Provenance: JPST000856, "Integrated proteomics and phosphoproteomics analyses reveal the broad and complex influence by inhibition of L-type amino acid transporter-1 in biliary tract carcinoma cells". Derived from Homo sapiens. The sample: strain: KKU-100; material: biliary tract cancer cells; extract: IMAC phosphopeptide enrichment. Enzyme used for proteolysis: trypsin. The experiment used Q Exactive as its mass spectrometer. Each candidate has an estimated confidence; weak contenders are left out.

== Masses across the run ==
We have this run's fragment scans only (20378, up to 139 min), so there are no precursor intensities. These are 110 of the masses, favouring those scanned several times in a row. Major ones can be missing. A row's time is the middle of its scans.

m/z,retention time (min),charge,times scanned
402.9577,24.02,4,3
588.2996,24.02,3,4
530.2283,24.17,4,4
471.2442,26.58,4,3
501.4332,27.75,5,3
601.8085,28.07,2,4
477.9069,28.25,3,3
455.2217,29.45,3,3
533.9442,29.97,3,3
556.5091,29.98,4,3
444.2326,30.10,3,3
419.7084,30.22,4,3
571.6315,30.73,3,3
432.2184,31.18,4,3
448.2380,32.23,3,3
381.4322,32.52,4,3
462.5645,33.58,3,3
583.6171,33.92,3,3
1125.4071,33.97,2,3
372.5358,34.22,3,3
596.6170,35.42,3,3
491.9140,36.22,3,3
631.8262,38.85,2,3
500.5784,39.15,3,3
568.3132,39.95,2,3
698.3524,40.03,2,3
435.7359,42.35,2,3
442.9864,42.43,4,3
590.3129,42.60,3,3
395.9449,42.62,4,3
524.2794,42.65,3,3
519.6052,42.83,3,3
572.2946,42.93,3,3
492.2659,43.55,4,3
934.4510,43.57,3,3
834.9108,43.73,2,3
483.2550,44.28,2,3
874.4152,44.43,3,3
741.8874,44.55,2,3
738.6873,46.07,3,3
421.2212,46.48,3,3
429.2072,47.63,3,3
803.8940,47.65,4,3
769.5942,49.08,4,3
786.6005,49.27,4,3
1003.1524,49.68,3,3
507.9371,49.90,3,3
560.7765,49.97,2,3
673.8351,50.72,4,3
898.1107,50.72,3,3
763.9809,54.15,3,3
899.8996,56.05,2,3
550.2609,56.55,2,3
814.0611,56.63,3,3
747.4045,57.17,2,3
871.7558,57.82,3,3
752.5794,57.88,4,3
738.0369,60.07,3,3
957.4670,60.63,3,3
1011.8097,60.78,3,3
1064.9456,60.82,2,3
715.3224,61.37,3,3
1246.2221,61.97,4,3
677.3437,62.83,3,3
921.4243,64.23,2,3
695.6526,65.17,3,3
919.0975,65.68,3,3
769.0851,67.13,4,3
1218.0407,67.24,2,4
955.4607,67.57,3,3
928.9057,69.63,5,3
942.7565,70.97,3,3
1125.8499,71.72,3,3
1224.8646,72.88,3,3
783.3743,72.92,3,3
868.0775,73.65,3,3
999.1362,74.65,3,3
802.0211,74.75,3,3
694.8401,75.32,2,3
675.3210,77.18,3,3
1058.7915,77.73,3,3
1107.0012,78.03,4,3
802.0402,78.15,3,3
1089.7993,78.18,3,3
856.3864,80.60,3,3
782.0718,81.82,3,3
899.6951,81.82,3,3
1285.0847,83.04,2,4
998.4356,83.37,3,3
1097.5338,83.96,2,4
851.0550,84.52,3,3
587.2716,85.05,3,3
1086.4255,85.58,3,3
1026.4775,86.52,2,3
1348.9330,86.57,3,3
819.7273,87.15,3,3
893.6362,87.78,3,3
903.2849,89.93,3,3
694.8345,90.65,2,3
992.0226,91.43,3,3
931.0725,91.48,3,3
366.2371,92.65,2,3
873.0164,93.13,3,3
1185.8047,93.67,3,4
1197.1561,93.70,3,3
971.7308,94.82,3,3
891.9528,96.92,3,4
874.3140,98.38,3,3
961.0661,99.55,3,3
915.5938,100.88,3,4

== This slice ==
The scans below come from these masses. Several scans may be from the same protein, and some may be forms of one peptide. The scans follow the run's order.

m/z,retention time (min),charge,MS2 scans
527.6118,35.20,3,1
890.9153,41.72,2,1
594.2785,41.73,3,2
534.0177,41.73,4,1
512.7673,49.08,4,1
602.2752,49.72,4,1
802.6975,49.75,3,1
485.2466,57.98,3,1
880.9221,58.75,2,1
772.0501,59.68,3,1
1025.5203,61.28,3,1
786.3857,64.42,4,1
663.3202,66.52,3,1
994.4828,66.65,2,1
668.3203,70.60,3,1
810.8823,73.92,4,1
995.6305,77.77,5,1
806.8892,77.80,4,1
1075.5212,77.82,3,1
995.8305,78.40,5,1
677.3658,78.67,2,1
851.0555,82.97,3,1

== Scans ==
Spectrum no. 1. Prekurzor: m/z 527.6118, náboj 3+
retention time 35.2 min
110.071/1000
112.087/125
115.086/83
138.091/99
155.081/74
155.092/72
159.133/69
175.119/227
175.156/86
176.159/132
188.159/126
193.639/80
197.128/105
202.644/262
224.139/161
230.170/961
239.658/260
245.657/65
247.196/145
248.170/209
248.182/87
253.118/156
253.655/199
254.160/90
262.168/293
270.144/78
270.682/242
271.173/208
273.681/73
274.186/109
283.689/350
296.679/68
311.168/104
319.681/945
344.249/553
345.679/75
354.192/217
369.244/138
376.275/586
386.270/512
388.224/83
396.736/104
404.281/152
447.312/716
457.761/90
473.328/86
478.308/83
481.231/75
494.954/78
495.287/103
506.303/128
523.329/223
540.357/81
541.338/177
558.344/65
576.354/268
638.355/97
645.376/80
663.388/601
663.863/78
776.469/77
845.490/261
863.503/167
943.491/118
Peptide: [TMT6plex]-RYNYTT[Phospho]PK[TMT6plex]
Match confidence: tentative, 50%
Other contenders: [TMT6plex]-RYNY[Phospho]TTPK[TMT6plex] [doubtful, 25%]; [TMT6plex]-RYNYT[Phospho]TPK[TMT6plex] [doubtful, 20%]
These differ only in where the modification sits.
Annotation for the first candidate:
mz,ion
112.087,imm R-NH3
193.639,b1^2
230.170,intact tag
376.275,y1
386.270,b1
473.328,y2
494.954,p-H3PO4^3
495.287,p-H3PO4^3+i

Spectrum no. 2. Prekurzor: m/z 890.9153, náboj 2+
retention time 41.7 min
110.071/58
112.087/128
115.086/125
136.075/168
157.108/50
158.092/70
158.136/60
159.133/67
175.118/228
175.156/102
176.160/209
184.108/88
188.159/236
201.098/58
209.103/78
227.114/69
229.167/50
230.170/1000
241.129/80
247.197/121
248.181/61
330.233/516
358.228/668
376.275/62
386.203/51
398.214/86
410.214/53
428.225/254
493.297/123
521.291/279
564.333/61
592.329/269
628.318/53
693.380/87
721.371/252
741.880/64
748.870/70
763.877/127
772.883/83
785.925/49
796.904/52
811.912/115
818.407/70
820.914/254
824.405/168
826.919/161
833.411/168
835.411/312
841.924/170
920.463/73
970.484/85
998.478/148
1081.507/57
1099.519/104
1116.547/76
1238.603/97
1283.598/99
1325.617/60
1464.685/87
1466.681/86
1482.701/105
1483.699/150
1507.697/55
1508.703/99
Peptide: [TMT6plex]-QYAENYTRPSS[Phospho]R
Match confidence: leaning, 75%
Other contenders: [TMT6plex]-QYAENYTRPS[Phospho]SR [doubtful, 20%]
These differ only in where the modification sits.
Annotation for the first candidate:
mz,ion
112.087,imm R-NH3
136.075,imm Y
157.108,y1-H2O
158.092,y1-NH3
175.118,y1
230.170,intact tag
330.233,a1
358.228,b1
428.225,y4-H3PO4
493.297,a2
521.291,b2
564.333,a3
592.329,b3
628.318,b8^2
693.380,a4
721.371,b4
835.411,b5
841.924,p-H3PO4^2
970.484,a6
998.478,b6
1081.507,b7-H2O
1099.519,b7
1238.603,b8-NH3
1325.617,y11-H3PO4

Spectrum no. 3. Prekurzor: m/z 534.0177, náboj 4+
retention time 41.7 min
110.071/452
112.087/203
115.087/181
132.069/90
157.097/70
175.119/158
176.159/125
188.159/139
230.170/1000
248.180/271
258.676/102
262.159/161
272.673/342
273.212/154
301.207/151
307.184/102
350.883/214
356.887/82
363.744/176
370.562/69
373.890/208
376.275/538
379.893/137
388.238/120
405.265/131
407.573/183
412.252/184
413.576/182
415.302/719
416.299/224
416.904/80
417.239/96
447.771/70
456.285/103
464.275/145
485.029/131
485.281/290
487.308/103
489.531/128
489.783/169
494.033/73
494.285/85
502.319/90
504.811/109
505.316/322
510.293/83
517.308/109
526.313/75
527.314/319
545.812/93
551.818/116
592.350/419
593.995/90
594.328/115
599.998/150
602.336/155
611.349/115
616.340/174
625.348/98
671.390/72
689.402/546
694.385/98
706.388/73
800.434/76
Peptide: [TMT6plex]-ASRPLS[Phospho]ARS[Phospho]EPSEK[TMT6plex]
Match confidence: confident, 98%
Annotation:
mz,ion
112.087,imm R-NH3
230.170,intact tag
272.673,b3^2
273.212,a1
301.207,b1
376.275,y1
388.238,b2
412.252,b6-H3PO4^2
447.771,b7-H3PO4^2
487.308,y2-H2O
505.316,y2
527.314,b3-NH3
592.350,y3
671.390,y4-H2O
689.402,y4
800.434,y5-H2O

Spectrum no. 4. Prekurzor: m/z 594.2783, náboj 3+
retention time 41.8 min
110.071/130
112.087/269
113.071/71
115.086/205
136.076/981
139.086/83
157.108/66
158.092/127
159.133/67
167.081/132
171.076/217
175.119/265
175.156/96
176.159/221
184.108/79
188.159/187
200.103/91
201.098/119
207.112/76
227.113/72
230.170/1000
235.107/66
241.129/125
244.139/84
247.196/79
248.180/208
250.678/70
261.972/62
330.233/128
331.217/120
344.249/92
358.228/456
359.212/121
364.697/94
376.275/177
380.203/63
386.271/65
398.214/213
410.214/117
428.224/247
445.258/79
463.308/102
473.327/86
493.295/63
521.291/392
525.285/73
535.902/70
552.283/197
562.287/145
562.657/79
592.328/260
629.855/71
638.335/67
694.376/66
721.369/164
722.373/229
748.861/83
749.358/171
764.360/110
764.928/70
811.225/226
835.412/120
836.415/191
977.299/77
Peptide: [TMT6plex]-QYAENYTRPSS[Phospho]R
Match confidence: fairly confident, 85%
Other contenders: [TMT6plex]-QYAENYTRPS[Phospho]SR [doubtful, 10%]
These differ only in where the modification sits.
Annotation for the first candidate:
mz,ion
112.087,imm R-NH3
136.076,imm Y
157.108,y1-H2O
158.092,y1-NH3
175.119,y1
230.170,intact tag
244.139,y2-H3PO4
330.233,a1
358.228,b1
428.224,y4-H3PO4
493.295,a2
521.291,b2
592.328,b3
721.369,b4
835.412,b5

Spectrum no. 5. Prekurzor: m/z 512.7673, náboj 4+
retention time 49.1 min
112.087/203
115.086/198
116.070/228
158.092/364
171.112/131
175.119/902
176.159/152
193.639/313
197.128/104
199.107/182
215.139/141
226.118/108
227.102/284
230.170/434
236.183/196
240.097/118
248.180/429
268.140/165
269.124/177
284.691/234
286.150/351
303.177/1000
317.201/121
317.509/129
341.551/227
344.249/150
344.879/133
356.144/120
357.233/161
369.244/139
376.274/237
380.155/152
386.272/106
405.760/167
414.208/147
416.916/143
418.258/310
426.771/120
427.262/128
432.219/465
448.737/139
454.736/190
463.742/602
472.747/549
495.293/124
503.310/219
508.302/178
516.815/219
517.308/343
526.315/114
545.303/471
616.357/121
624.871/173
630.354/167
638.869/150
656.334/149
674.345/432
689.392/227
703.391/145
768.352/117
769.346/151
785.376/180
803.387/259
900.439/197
Peptide: [TMT6plex]-RLS[Phospho]QRPTPEELEQR
Match confidence: fairly confident, 95%
Annotation:
mz,ion
112.087,imm R-NH3
158.092,y1-NH3
171.112,internal PT-CO
175.119,y1
193.639,b1^2
199.107,internal PT
227.102,internal PE
230.170,intact tag
284.691,b3-H3PO4^2
286.150,y2-NH3
303.177,y2
317.509,b5^3
356.144,internal PEE
386.272,b1
414.208,y3-H2O
426.771,b5-H3PO4^2
432.219,y3
545.303,y4
638.869,b9-H3PO4^2
656.334,y5-H2O
674.345,y5
703.391,b10-H3PO4^2
785.376,y6-H2O
803.387,y6
900.439,y7

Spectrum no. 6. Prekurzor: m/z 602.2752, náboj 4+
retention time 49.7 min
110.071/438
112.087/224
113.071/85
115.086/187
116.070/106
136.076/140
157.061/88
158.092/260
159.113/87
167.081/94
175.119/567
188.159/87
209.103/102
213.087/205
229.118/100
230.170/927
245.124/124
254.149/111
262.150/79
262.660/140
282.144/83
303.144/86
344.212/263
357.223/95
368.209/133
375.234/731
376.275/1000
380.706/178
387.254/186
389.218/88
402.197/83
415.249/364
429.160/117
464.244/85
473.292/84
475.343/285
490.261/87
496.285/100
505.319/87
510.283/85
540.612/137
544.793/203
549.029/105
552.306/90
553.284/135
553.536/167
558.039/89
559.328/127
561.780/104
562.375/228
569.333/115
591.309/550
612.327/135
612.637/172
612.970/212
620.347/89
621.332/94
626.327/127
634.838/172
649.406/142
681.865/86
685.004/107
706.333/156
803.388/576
Peptide: [TMT6plex]-NAHS[Phospho]RLES[Phospho]YRPDTDLSR
Match confidence: fairly confident, 90%
Other contenders: [TMT6plex]-NAHS[Phospho]RLESY[Phospho]RPDTDLSR [doubtful, 10%]
These differ only in where the modification sits.
Annotation for the first candidate:
mz,ion
110.071,imm H
112.087,imm R-NH3
136.076,imm Y
158.092,y1-NH3
175.119,y1
209.103,internal AH
213.087,internal PD
229.118,internal DL
230.170,intact tag
245.124,y2-NH3
262.150,y2
344.212,b1
357.223,y3-H2O
375.234,y3
387.254,a2
389.218,b5-H3PO4^2
402.197,y7^2
415.249,b2
429.160,internal PDTD
490.261,y4
510.283,b7-H3PO4^2
552.306,b3
561.780,y9^2
591.309,y5
621.332,b4-H3PO4
706.333,y6
803.388,y7

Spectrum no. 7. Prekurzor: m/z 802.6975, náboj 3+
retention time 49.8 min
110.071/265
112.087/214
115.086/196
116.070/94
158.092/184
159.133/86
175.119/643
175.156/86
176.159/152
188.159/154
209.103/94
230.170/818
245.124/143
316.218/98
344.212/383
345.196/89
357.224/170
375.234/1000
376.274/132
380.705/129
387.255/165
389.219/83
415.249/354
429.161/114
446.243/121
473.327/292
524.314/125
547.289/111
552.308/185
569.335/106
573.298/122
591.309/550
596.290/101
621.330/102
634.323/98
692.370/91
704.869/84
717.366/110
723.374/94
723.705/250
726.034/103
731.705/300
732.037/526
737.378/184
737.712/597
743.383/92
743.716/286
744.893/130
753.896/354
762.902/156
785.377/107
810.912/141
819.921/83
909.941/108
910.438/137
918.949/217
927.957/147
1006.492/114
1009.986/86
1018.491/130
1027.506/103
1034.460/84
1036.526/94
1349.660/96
The same neutral mass as scan 6, in a different charge state and at about the same time. Shared peaks include that scan's b1, b2, b3, y1, y3 and y5.
Peptide: [TMT6plex]-NAHS[Phospho]RLES[Phospho]YRPDTDLSR
Match confidence: leaning, 65%
Other contenders: [TMT6plex]-NAHS[Phospho]RLESYRPDT[Phospho]DLSR [doubtful, 20%]; [TMT6plex]-NAHS[Phospho]RLESY[Phospho]RPDTDLSR [doubtful, 10%]
These differ only in where the modification sits.
Annotation for the first candidate:
mz,ion
110.071,imm H
112.087,imm R-NH3
158.092,y1-NH3
175.119,y1
230.170,intact tag
245.124,y2-NH3
316.218,a1
344.212,b1
357.224,y3-H2O
375.234,y3
387.255,a2
389.219,b5-H3PO4^2
415.249,b2
429.161,internal PDTD
524.314,a3
552.308,b3
573.298,y5-H2O
591.309,y5
596.290,y10-H3PO4^2
621.330,b4-H3PO4
785.377,y7-H2O

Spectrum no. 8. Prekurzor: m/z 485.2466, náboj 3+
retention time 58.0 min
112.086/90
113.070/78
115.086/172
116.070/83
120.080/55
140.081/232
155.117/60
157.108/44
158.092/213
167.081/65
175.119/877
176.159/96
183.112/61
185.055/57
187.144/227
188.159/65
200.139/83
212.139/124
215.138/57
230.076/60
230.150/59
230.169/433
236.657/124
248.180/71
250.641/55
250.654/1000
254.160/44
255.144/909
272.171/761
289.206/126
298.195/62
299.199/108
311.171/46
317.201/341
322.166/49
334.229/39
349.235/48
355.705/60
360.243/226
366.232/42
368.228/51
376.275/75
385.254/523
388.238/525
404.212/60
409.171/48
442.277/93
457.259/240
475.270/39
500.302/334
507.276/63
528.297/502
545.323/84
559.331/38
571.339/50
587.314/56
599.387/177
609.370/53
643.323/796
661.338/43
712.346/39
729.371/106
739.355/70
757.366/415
Peptide: [TMT6plex]-SAS[Phospho]ADNLTLPR
Match confidence: confident, 99%
Annotation:
mz,ion
112.086,imm R-NH3
157.108,y1-H2O
158.092,y1-NH3
175.119,y1
187.144,internal LT-CO
215.138,internal LT
230.076,internal DN
230.169,intact tag
254.160,y2-H2O
255.144,y2-NH3
272.171,y2
289.206,a1
317.201,b1
360.243,a2
368.228,y3-NH3
385.254,y3
388.238,b2
457.259,b3-H3PO4
528.297,b4-H3PO4
599.387,y5
643.323,b5-H3PO4
757.366,b6-H3PO4

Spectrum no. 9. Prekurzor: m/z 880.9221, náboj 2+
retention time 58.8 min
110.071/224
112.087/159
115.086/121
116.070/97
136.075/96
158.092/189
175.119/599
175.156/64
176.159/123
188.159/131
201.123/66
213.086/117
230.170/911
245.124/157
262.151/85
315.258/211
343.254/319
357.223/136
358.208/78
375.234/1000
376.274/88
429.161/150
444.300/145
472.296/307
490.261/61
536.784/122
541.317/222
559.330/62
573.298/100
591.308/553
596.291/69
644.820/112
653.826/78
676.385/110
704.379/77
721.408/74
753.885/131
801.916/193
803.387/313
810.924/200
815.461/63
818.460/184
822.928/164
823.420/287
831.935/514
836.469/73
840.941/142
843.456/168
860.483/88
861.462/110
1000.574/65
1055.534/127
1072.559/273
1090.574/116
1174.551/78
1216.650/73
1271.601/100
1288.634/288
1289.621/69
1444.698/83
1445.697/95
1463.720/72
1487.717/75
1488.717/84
Relative to scan 6, this peptide measures about 645.24 Da lighter. The peaks in common include that scan's y1, y2, y3, y4, y5 and y7.
Peptide: [TMT6plex]-LES[Phospho]YRPDTDLSR
Match confidence: confident, 99%
Annotation:
mz,ion
112.087,imm R-NH3
136.075,imm Y
158.092,y1-NH3
175.119,y1
201.123,internal LS
213.086,internal PD
230.170,intact tag
245.124,y2-NH3
262.151,y2
315.258,a1
343.254,b1
357.223,y3-H2O
358.208,y3-NH3
375.234,y3
429.161,internal PDTD
444.300,a2
472.296,b2
490.261,y4
536.784,b7-H3PO4^2
541.317,b3-H3PO4
573.298,y5-H2O
591.308,y5
596.291,y10-H3PO4^2
644.820,b9-H3PO4^2
704.379,b4-H3PO4
803.387,y7
831.935,p-H3PO4^2
860.483,b5-H3PO4
1072.559,b7-H3PO4
1288.634,b9-H3PO4

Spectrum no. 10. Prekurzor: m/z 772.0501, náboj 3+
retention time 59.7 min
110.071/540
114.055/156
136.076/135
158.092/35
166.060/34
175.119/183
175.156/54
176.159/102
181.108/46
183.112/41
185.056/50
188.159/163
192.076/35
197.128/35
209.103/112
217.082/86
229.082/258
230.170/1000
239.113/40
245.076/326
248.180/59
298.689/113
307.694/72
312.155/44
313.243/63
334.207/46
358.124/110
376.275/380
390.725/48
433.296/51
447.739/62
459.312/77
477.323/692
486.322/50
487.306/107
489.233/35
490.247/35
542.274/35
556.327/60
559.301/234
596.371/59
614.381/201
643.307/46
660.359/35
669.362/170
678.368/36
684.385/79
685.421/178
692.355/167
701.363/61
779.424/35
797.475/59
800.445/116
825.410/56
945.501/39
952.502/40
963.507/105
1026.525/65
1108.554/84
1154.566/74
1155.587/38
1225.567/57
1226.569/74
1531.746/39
Peptide: [Acetyl]-ADELS[Phospho]EK[TMT6plex]QVYDAHTK[TMT6plex]
Match confidence: confident, 99%
Annotation:
mz,ion
110.071,imm H
114.055,b1
136.076,imm Y
181.108,internal AH-CO
209.103,internal AH
217.082,internal DE-CO
229.082,b2
230.170,intact tag
239.113,internal HT
245.076,internal DE
298.689,y3-H2O^2
307.694,y3^2
334.207,y4-H2O^2
358.124,b3
376.275,y1
459.312,y2-H2O
477.323,y2
486.322,internal K[TMT6plex]Q
487.306,internal EK[TMT6plex]
596.371,y3-H2O
614.381,y3
685.421,y4
800.445,y5
945.501,y6-H2O
963.507,y6
1026.525,b7-H3PO4
1531.746,b11-H3PO4

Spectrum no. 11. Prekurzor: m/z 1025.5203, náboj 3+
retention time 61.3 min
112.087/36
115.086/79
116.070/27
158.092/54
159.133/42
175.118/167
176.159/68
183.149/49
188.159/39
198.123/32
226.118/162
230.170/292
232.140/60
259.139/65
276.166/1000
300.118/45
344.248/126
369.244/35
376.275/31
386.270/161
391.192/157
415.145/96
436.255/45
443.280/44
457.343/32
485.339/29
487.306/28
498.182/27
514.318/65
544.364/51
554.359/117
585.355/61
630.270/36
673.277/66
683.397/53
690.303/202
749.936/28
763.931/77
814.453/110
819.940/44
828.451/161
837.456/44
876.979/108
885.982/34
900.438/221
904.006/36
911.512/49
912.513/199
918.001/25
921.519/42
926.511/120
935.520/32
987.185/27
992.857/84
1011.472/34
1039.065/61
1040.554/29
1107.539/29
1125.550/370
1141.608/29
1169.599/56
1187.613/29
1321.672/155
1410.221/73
Peptide: [TMT6plex]-RVS[Phospho]EVEEEK[TMT6plex]EPVPQPLPSDDTR
Match confidence: confident, 99%
Annotation:
mz,ion
112.087,imm R-NH3
158.092,y1-NH3
175.118,y1
198.123,internal PQ-CO
226.118,internal PQ
230.170,intact tag
259.139,y2-NH3
276.166,y2
300.118,internal PSD
386.270,b1
391.192,y3
415.145,internal PSDD
436.255,internal PQPL
457.343,a2
485.339,b2
487.306,internal EK[TMT6plex]
554.359,b3-H3PO4
673.277,y6-NH3
683.397,b4-H3PO4
690.303,y6
763.931,b9-H3PO4^2
828.451,b10-H3PO4^2
876.979,b11-H3PO4^2
900.438,y8
911.512,b6-H3PO4
926.511,b12-H3PO4^2
992.857,p-H3PO4^3
1011.472,y9-NH3
1039.065,b14-H3PO4^2
1040.554,b7-H3PO4
1107.539,y10-H2O
1125.550,y10
1169.599,b8-H3PO4
1321.672,y12

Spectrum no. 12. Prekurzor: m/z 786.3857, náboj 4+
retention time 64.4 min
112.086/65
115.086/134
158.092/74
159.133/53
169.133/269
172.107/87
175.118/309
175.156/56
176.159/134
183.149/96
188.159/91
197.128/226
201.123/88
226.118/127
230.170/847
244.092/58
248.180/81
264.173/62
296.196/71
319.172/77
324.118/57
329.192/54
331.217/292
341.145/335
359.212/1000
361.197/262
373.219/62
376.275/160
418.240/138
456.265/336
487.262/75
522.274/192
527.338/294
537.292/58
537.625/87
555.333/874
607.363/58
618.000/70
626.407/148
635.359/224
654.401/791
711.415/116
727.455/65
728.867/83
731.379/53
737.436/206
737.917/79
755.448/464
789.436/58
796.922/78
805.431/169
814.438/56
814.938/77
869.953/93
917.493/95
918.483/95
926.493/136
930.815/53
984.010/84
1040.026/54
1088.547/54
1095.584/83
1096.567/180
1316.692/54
Peptide: [TMT6plex]-EPVVTPQDLEGPGRAES[Phospho]K[TMT6plex]ES[Phospho]VGSR
Match confidence: fairly confident, 90%
Annotation:
mz,ion
112.086,imm R-NH3
158.092,y1-NH3
169.133,internal PV-CO
175.118,y1
197.128,internal PV
201.123,internal VT
226.118,internal PQ
230.170,intact tag
244.092,internal QD
296.196,internal PVV
319.172,y3
331.217,a1
341.145,internal PQD
359.212,b1
418.240,y4
456.265,b2
487.262,y5-H3PO4
527.338,a3
555.333,b3
626.407,a4
654.401,b4
727.455,a5
737.436,b5-H2O
755.448,b5
1095.584,b8

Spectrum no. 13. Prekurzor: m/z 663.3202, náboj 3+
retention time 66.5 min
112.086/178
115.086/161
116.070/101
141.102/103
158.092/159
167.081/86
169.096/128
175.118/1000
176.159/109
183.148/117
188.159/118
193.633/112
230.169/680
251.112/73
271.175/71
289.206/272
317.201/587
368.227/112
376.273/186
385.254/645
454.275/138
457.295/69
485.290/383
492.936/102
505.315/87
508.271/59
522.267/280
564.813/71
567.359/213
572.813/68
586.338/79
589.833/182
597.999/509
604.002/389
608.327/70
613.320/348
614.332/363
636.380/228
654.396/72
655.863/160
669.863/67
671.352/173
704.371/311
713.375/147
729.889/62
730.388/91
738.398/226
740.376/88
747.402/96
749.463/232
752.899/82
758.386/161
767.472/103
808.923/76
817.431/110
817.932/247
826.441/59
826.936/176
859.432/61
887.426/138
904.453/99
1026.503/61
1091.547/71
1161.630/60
Peptide: [TMT6plex]-SPAEGSERLS[Phospho]LS[Phospho]PLR
Match confidence: confident, 99%
Annotation:
mz,ion
112.086,imm R-NH3
141.102,internal PA-CO
158.092,y1-NH3
169.096,internal PA
175.118,y1
230.169,intact tag
271.175,y2-NH3
289.206,a1
317.201,b1
368.227,y3-NH3
385.254,y3
454.275,y4-H3PO4
457.295,a3
485.290,b3
522.267,b8^2
567.359,y5-H3PO4
586.338,a4
613.320,b10-H3PO4^2
614.332,b4
669.863,b11-H3PO4^2
671.352,b5
730.388,a6
740.376,b6-H2O
758.386,b6
859.432,a7
887.426,b7
1026.503,b8-NH3

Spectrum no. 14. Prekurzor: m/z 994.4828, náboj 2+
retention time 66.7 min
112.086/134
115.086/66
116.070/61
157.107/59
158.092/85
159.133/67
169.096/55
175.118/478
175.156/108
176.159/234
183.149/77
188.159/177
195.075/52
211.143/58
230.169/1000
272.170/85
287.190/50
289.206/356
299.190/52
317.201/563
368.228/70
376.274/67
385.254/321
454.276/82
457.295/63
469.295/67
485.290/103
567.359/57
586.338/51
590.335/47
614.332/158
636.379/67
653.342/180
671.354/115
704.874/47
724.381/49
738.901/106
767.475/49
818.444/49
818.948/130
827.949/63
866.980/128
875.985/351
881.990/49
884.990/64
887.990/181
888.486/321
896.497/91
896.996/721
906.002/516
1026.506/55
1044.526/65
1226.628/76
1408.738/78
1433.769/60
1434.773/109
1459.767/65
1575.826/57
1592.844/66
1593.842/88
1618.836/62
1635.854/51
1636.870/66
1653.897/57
Same neutral mass as scan 13, in a different charge state and at about the same time. A modification may sit on another residue here, which would move the fragments between the two sites. Recurring here: that scan's b1, b3, b4, b5, y1 and y3.
Peptide: [TMT6plex]-SPAEGS[Phospho]ERLSLS[Phospho]PLR
Match confidence: leaning, 75%
Other contenders: [TMT6plex]-SPAEGSERLS[Phospho]LS[Phospho]PLR [doubtful, 10%]
These differ only in where the modification sits.
Annotation for the first candidate:
mz,ion
112.086,imm R-NH3
157.107,y1-H2O
158.092,y1-NH3
175.118,y1
230.169,intact tag
289.206,a1
317.201,b1
368.228,y3-NH3
385.254,y3
454.276,y4-H3PO4
457.295,a3
485.290,b3
567.359,y5-H3PO4
586.338,a4
614.332,b4
653.342,b5-H2O
671.354,b5
767.475,y7-H3PO4

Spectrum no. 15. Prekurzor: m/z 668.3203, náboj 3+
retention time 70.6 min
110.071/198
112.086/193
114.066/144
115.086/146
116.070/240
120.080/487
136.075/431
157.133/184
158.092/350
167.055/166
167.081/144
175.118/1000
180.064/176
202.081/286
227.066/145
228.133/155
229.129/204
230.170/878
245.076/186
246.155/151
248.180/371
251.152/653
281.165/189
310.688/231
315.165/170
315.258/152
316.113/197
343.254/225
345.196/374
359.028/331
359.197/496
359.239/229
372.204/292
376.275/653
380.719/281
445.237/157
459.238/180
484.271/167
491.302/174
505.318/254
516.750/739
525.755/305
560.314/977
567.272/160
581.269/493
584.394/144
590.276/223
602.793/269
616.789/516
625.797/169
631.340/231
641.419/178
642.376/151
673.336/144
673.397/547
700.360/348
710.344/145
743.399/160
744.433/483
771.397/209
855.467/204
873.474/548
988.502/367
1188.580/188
Peptide: [TMT6plex]-DRFS[Phospho]AEDEALSNIAR
Match confidence: confident, 99%
Annotation:
mz,ion
112.086,imm R-NH3
120.080,imm F
158.092,y1-NH3
175.118,y1
202.081,internal SN
227.066,internal ED-H2O
228.133,internal NI
229.129,y2-NH3
230.170,intact tag
245.076,internal ED
246.155,y2
251.152,b2^2
315.165,internal LSN
316.113,internal AED
345.196,b1
359.197,b4-H3PO4^2
359.239,y3
459.238,b6-H3PO4^2
484.271,b2-NH3
516.750,b7-H3PO4^2
560.314,y5
581.269,b8-H3PO4^2
616.789,b9-H3PO4^2
631.340,b3-NH3
673.336,b10-H3PO4^2
673.397,y6
744.433,y7
855.467,y8-H2O
873.474,y8
988.502,y9
1188.580,y11

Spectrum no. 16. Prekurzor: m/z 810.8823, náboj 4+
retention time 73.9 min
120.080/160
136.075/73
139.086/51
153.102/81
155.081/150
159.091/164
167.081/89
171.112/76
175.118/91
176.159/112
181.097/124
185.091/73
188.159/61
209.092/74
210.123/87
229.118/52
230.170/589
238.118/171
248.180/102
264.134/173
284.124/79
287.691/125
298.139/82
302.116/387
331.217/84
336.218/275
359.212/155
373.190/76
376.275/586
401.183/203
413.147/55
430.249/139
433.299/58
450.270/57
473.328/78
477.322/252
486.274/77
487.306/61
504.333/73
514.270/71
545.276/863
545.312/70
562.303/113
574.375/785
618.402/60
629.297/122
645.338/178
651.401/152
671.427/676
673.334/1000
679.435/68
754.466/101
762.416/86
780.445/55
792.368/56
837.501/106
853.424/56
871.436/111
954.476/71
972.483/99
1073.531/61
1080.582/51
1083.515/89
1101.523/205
Peptide: [TMT6plex]-EADQPTTEPGM[Oxidation]VLDSVEAGDTT[Phospho]PPTK[TMT6plex]
Match confidence: leaning, 65%
Other contenders: [TMT6plex]-EADQPTTEPGM[Oxidation]VLDS[Phospho]VEAGDTTPPTK[TMT6plex] [doubtful, 15%]; [TMT6plex]-EADQPTTEPGM[Oxidation]VLDSVEAGDT[Phospho]TPPTK[TMT6plex] [doubtful, 5%]
These differ only in where the modification sits.
Annotation for the first candidate:
mz,ion
155.081,internal PG
229.118,internal LD
230.170,intact tag
284.124,internal EPG
287.691,y3^2
302.116,internal PGM[Oxidation]
331.217,a1
336.218,y4^2
359.212,b1
376.275,y1
401.183,internal PGM[Oxidation]V
430.249,b2
477.322,y2
514.270,internal PGM[Oxidation]VL
545.276,b3
574.375,y3
629.297,internal PGM[Oxidation]VLD
645.338,a4
671.427,y4
673.334,b4
754.466,y5-H3PO4
853.424,b6-H2O
871.436,b6
954.476,b7-H2O
972.483,b7
1073.531,a8
1083.515,b8-H2O
1101.523,b8

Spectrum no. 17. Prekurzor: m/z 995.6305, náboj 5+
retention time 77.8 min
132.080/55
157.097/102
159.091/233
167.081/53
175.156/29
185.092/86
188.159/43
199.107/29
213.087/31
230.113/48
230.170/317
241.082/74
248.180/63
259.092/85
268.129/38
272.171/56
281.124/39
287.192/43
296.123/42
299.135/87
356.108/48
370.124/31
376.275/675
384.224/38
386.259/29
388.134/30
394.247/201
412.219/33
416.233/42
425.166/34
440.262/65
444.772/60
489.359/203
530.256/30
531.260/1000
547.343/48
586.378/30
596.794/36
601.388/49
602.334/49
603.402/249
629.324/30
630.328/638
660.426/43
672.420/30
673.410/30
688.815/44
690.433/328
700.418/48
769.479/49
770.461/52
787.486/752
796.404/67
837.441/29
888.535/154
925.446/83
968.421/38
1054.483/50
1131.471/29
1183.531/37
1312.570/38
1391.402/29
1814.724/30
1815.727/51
Peptide: [TMT6plex]-GEDVPS[Phospho]EEEEEEEN[Deamidated]GFEDRK[TMT6plex]DDS[Phospho]DDDGGGWITPSNIK[TMT6plex]
Match confidence: leaning, 75%
Other contenders: [TMT6plex]-GEDVPS[Phospho]EEEEEEENGFEDRK[TMT6plex]DDS[Phospho]DDDGGGWITPSNIK[TMT6plex] via the M+1 peak [doubtful, 15%]
A deamidated peptide is hard to tell from a heavier isotope of the unmodified one.
Annotation for the first candidate:
mz,ion
157.097,internal PS-CO
159.091,imm W
167.081,internal PS-H2O
185.092,internal PS
199.107,internal TP
230.170,intact tag
241.082,internal EE-H2O
259.092,internal EE
281.124,internal PSN-H2O
287.192,b1
299.135,internal PSN
370.124,internal EEE-H2O
376.275,y1
388.134,internal EEE
394.247,y5^2
412.219,internal PSNI
416.233,b2
444.772,y6^2
489.359,y2
531.260,b3
586.378,y3-NH3
602.334,a4
603.402,y3
630.328,b4
672.420,y4-H2O
673.410,y4-NH3
690.433,y4
769.479,y5-H2O
770.461,y5-NH3
787.486,y5
796.404,b6-H3PO4
888.535,y6
925.446,b7-H3PO4
1054.483,b8-H3PO4
1183.531,b9-H3PO4
1312.570,b10-H3PO4
1814.724,b14-H3PO4
1815.727,b14-H3PO4+i

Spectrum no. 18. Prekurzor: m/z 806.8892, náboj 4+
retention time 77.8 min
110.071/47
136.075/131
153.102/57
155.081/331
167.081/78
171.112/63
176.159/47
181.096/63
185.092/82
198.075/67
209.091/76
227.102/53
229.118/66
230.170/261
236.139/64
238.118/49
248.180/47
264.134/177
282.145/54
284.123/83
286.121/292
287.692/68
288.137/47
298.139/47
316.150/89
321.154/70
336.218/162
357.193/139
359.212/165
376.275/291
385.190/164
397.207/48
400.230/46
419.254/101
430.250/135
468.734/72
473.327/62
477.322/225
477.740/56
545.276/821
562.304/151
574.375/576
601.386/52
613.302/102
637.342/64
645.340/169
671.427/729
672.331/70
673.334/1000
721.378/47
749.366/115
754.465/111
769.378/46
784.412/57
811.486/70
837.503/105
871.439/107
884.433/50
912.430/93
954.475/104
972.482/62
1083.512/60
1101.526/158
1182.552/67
Peptide: [TMT6plex]-EADQPTTEPGMVLDSVEAGDTT[Phospho]PPTK[TMT6plex]
Match confidence: leaning, 65%
Other contenders: [TMT6plex]-EADQPTTEPGMVLDS[Phospho]VEAGDTTPPTK[TMT6plex] [doubtful, 15%]; [TMT6plex]-EADQPTTEPGMVLDSVEAGDT[Phospho]TPPTK[TMT6plex] [doubtful, 5%]
These differ only in where the modification sits.
Annotation for the first candidate:
mz,ion
155.081,internal PG
209.091,internal EP-H2O
227.102,internal EP
229.118,internal LD
230.170,intact tag
284.123,internal EPG
286.121,internal PGM
287.692,y3^2
288.137,internal GMV
298.139,internal LDS-H2O
316.150,internal LDS
336.218,y4^2
359.212,b1
376.275,y1
385.190,internal PGMV
430.250,b2
468.734,y6-NH3^2
477.322,y2
545.276,b3
574.375,y3
613.302,internal PGMVLD
645.340,a4
671.427,y4
673.334,b4
754.465,y5-H3PO4
871.439,b6
954.475,b7-H2O
972.482,b7
1083.512,b8-H2O
1101.526,b8

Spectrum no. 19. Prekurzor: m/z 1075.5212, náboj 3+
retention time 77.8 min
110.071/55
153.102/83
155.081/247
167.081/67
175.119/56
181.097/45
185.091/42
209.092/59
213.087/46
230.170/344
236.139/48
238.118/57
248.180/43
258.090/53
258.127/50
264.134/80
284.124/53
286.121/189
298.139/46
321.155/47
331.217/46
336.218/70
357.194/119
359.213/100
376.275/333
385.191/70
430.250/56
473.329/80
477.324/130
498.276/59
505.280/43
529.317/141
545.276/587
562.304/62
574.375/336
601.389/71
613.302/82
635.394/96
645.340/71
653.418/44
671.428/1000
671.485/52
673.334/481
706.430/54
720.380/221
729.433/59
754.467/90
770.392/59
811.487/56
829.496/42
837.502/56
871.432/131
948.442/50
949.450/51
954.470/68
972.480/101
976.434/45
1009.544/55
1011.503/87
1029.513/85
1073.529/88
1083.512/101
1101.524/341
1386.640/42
Peptide: [TMT6plex]-EADQPTTEPGMVLDSVEAGDTT[Phospho]PPTK[TMT6plex]
Match confidence: fairly confident, 85%
Other contenders: [TMT6plex]-EADQPTTEPGMVLDS[Phospho]VEAGDTTPPTK[TMT6plex] [doubtful, 5%]
These differ only in where the modification sits.
Annotation for the first candidate:
mz,ion
155.081,internal PG
230.170,intact tag
284.124,internal EPG
286.121,internal PGM
331.217,a1
336.218,y4^2
359.213,b1
376.275,y1
385.191,internal PGMV
430.250,b2
477.324,y2
498.276,internal PGMVL
545.276,b3
574.375,y3
613.302,internal PGMVLD
645.340,a4
653.418,y4-H2O
671.428,y4
673.334,b4
754.467,y5-H3PO4
770.392,b5
871.432,b6
954.470,b7-H2O
972.480,b7
1073.529,a8
1083.512,b8-H2O
1101.524,b8
1386.640,b11

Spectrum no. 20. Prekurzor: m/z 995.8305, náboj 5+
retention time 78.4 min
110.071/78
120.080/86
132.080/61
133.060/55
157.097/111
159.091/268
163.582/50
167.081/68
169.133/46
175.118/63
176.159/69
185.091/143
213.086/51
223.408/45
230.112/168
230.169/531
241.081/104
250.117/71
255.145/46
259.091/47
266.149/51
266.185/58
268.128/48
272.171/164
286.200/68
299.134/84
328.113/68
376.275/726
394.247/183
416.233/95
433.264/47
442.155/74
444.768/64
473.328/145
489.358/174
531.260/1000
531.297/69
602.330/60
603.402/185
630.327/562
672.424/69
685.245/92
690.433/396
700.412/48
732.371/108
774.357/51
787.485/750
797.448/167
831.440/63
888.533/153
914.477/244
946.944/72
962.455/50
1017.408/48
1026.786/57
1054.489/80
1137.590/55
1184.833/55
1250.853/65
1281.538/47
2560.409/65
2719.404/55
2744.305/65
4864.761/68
Peptide: [TMT6plex]-GEDVPS[Phospho]EEEEEEEN[Deamidated]GFEDRK[TMT6plex]DDS[Phospho]DDDGGGWITPSNIK[TMT6plex] via the M+1 peak
Match confidence: tentative, 50%
Other contenders: [TMT6plex]-GEDVPS[Phospho]EEEEEEENGFEDRK[TMT6plex]DDS[Phospho]DDDGGGWITPSNIK[TMT6plex] via the M+2 peak [doubtful, 35%]
A deamidated peptide is hard to tell from a heavier isotope of the unmodified one.
Annotation for the first candidate:
mz,ion
120.080,imm F
157.097,internal PS-CO
159.091,imm W
167.081,internal PS-H2O
185.091,internal PS
230.169,intact tag
241.081,internal EE-H2O
259.091,internal EE
299.134,internal PSN
376.275,y1
394.247,y5^2
416.233,b2
444.768,y6^2
489.358,y2
531.260,b3
602.330,a4
603.402,y3
630.327,b4
672.424,y4-H2O
690.433,y4
787.485,y5
888.533,y6
1054.489,b8-H3PO4

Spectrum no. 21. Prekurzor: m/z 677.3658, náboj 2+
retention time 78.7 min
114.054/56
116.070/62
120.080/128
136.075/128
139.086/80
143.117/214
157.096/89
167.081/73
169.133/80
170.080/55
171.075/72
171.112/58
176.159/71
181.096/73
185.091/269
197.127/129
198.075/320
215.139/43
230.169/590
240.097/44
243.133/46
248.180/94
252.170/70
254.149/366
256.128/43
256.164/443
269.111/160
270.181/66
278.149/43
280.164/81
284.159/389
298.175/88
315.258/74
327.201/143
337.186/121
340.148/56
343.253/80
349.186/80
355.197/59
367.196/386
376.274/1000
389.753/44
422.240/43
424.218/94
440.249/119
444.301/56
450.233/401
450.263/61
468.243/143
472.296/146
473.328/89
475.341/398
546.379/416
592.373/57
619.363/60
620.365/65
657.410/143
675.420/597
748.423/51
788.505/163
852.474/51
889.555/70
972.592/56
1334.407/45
Peptide: [Acetyl]-AGIT[Phospho]TIEAVK[TMT6plex]
Match confidence: fairly confident, 95%
Annotation:
mz,ion
114.054,b1
143.117,internal GI-CO
171.075,b2
171.112,internal GI
197.127,internal TI-H2O
215.139,internal TI
230.169,intact tag
243.133,internal IE
256.164,a3
284.159,b3
367.196,b4-H3PO4
376.274,y1
468.243,b5-H3PO4
475.341,y2
546.379,y3
657.410,y4-H2O
675.420,y4
788.505,y5
889.555,y6
972.592,y7-H3PO4

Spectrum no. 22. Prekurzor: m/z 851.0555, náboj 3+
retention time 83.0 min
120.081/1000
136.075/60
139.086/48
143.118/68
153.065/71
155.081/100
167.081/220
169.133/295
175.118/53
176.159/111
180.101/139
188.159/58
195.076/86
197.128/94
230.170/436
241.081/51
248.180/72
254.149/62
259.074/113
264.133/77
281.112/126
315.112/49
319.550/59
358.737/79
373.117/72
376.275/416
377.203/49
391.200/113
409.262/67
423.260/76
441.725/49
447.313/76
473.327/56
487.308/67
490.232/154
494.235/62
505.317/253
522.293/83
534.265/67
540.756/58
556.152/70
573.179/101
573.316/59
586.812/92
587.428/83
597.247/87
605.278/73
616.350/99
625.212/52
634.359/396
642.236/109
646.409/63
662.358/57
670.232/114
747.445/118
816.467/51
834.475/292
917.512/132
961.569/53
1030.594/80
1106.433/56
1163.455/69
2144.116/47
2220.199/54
Peptide: not identified

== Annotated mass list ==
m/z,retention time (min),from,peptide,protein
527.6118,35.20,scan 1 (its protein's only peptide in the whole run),[TMT6plex]-RYNYTT[Phospho]PK[TMT6plex] (site uncertain),DNAH9 (or a close relative) (rests on one peptide)
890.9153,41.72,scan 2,[TMT6plex]-QYAENYTRPSS[Phospho]R (site uncertain),LRRFIP2
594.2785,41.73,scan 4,[TMT6plex]-QYAENYTRPSS[Phospho]R (site uncertain),LRRFIP2
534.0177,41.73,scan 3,[TMT6plex]-ASRPLS[Phospho]ARS[Phospho]EPSEK[TMT6plex],MAP1S
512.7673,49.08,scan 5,[TMT6plex]-RLS[Phospho]QRPTPEELEQR,PHACTR4
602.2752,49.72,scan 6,[TMT6plex]-NAHS[Phospho]RLES[Phospho]YRPDTDLSR (site uncertain),CCNY
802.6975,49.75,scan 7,[TMT6plex]-NAHS[Phospho]RLES[Phospho]YRPDTDLSR (site uncertain),CCNY
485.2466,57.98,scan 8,[TMT6plex]-SAS[Phospho]ADNLTLPR,CCNY
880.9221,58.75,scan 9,[TMT6plex]-LES[Phospho]YRPDTDLSR,CCNY
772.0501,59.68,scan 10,[Acetyl]-ADELS[Phospho]EK[TMT6plex]QVYDAHTK[TMT6plex],CAV1
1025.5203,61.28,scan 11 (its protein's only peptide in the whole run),[TMT6plex]-RVS[Phospho]EVEEEK[TMT6plex]EPVPQPLPSDDTR,SART1 (rests on one peptide)
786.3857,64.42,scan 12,[TMT6plex]-EPVVTPQDLEGPGRAES[Phospho]K[TMT6plex]ES[Phospho]VGSR,MAP1S
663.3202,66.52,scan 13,[TMT6plex]-SPAEGSERLS[Phospho]LS[Phospho]PLR,MAP1S
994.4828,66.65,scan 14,[TMT6plex]-SPAEGS[Phospho]ERLSLS[Phospho]PLR (site uncertain),MAP1S
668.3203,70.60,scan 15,[TMT6plex]-DRFS[Phospho]AEDEALSNIAR,LRRFIP2
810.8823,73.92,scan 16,[TMT6plex]-EADQPTTEPGM[Oxidation]VLDSVEAGDTT[Phospho]PPTK[TMT6plex] (site uncertain),PHACTR4
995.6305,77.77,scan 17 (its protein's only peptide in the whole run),[TMT6plex]-GEDVPS[Phospho]EEEEEEEN[Deamidated]GFEDRK[TMT6plex]DDS[Phospho]DDDGGGWITPSNIK[TMT6plex] (uncertain),NOB1 (rests on one peptide)
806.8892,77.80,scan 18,[TMT6plex]-EADQPTTEPGMVLDSVEAGDTT[Phospho]PPTK[TMT6plex] (site uncertain),PHACTR4
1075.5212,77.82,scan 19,[TMT6plex]-EADQPTTEPGMVLDSVEAGDTT[Phospho]PPTK[TMT6plex] (site uncertain),PHACTR4
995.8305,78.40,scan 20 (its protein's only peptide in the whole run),[TMT6plex]-GEDVPS[Phospho]EEEEEEEN[Deamidated]GFEDRK[TMT6plex]DDS[Phospho]DDDGGGWITPSNIK[TMT6plex] via the M+1 peak (uncertain),NOB1 (rests on one peptide)
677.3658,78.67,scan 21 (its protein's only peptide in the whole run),[Acetyl]-AGIT[Phospho]TIEAVK[TMT6plex],TPM3 (or a close relative) (rests on one peptide)
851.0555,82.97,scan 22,unassigned,-

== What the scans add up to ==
- Scans 2, 4 and 15: 2 peptides of Leucine-rich repeat flightless-interacting protein 2 (LRRFIP2, Q9Y608). These scans cover residues 15-29 and 299-310 of its 721 residues.
- Scans 3, 12, 13 and 14: 3 peptides of Microtubule-associated protein 1S (MAP1S, Q66K74). These scans cover residues 456-479, 646-660 and 895-908 of its 1059 residues.
- Scans 5, 16, 18 and 19: 2 peptides of Phosphatase and actin regulator 4 (PHACTR4, Q8IZ21). These scans cover residues 7-32 and 588-601 of its 702 residues.
- Scans 6, 7, 8 and 9: 3 peptides of Cyclin-Y (CCNY, Q8ND76). These scans cover residues 18-34 and 324-334 of its 341 residues.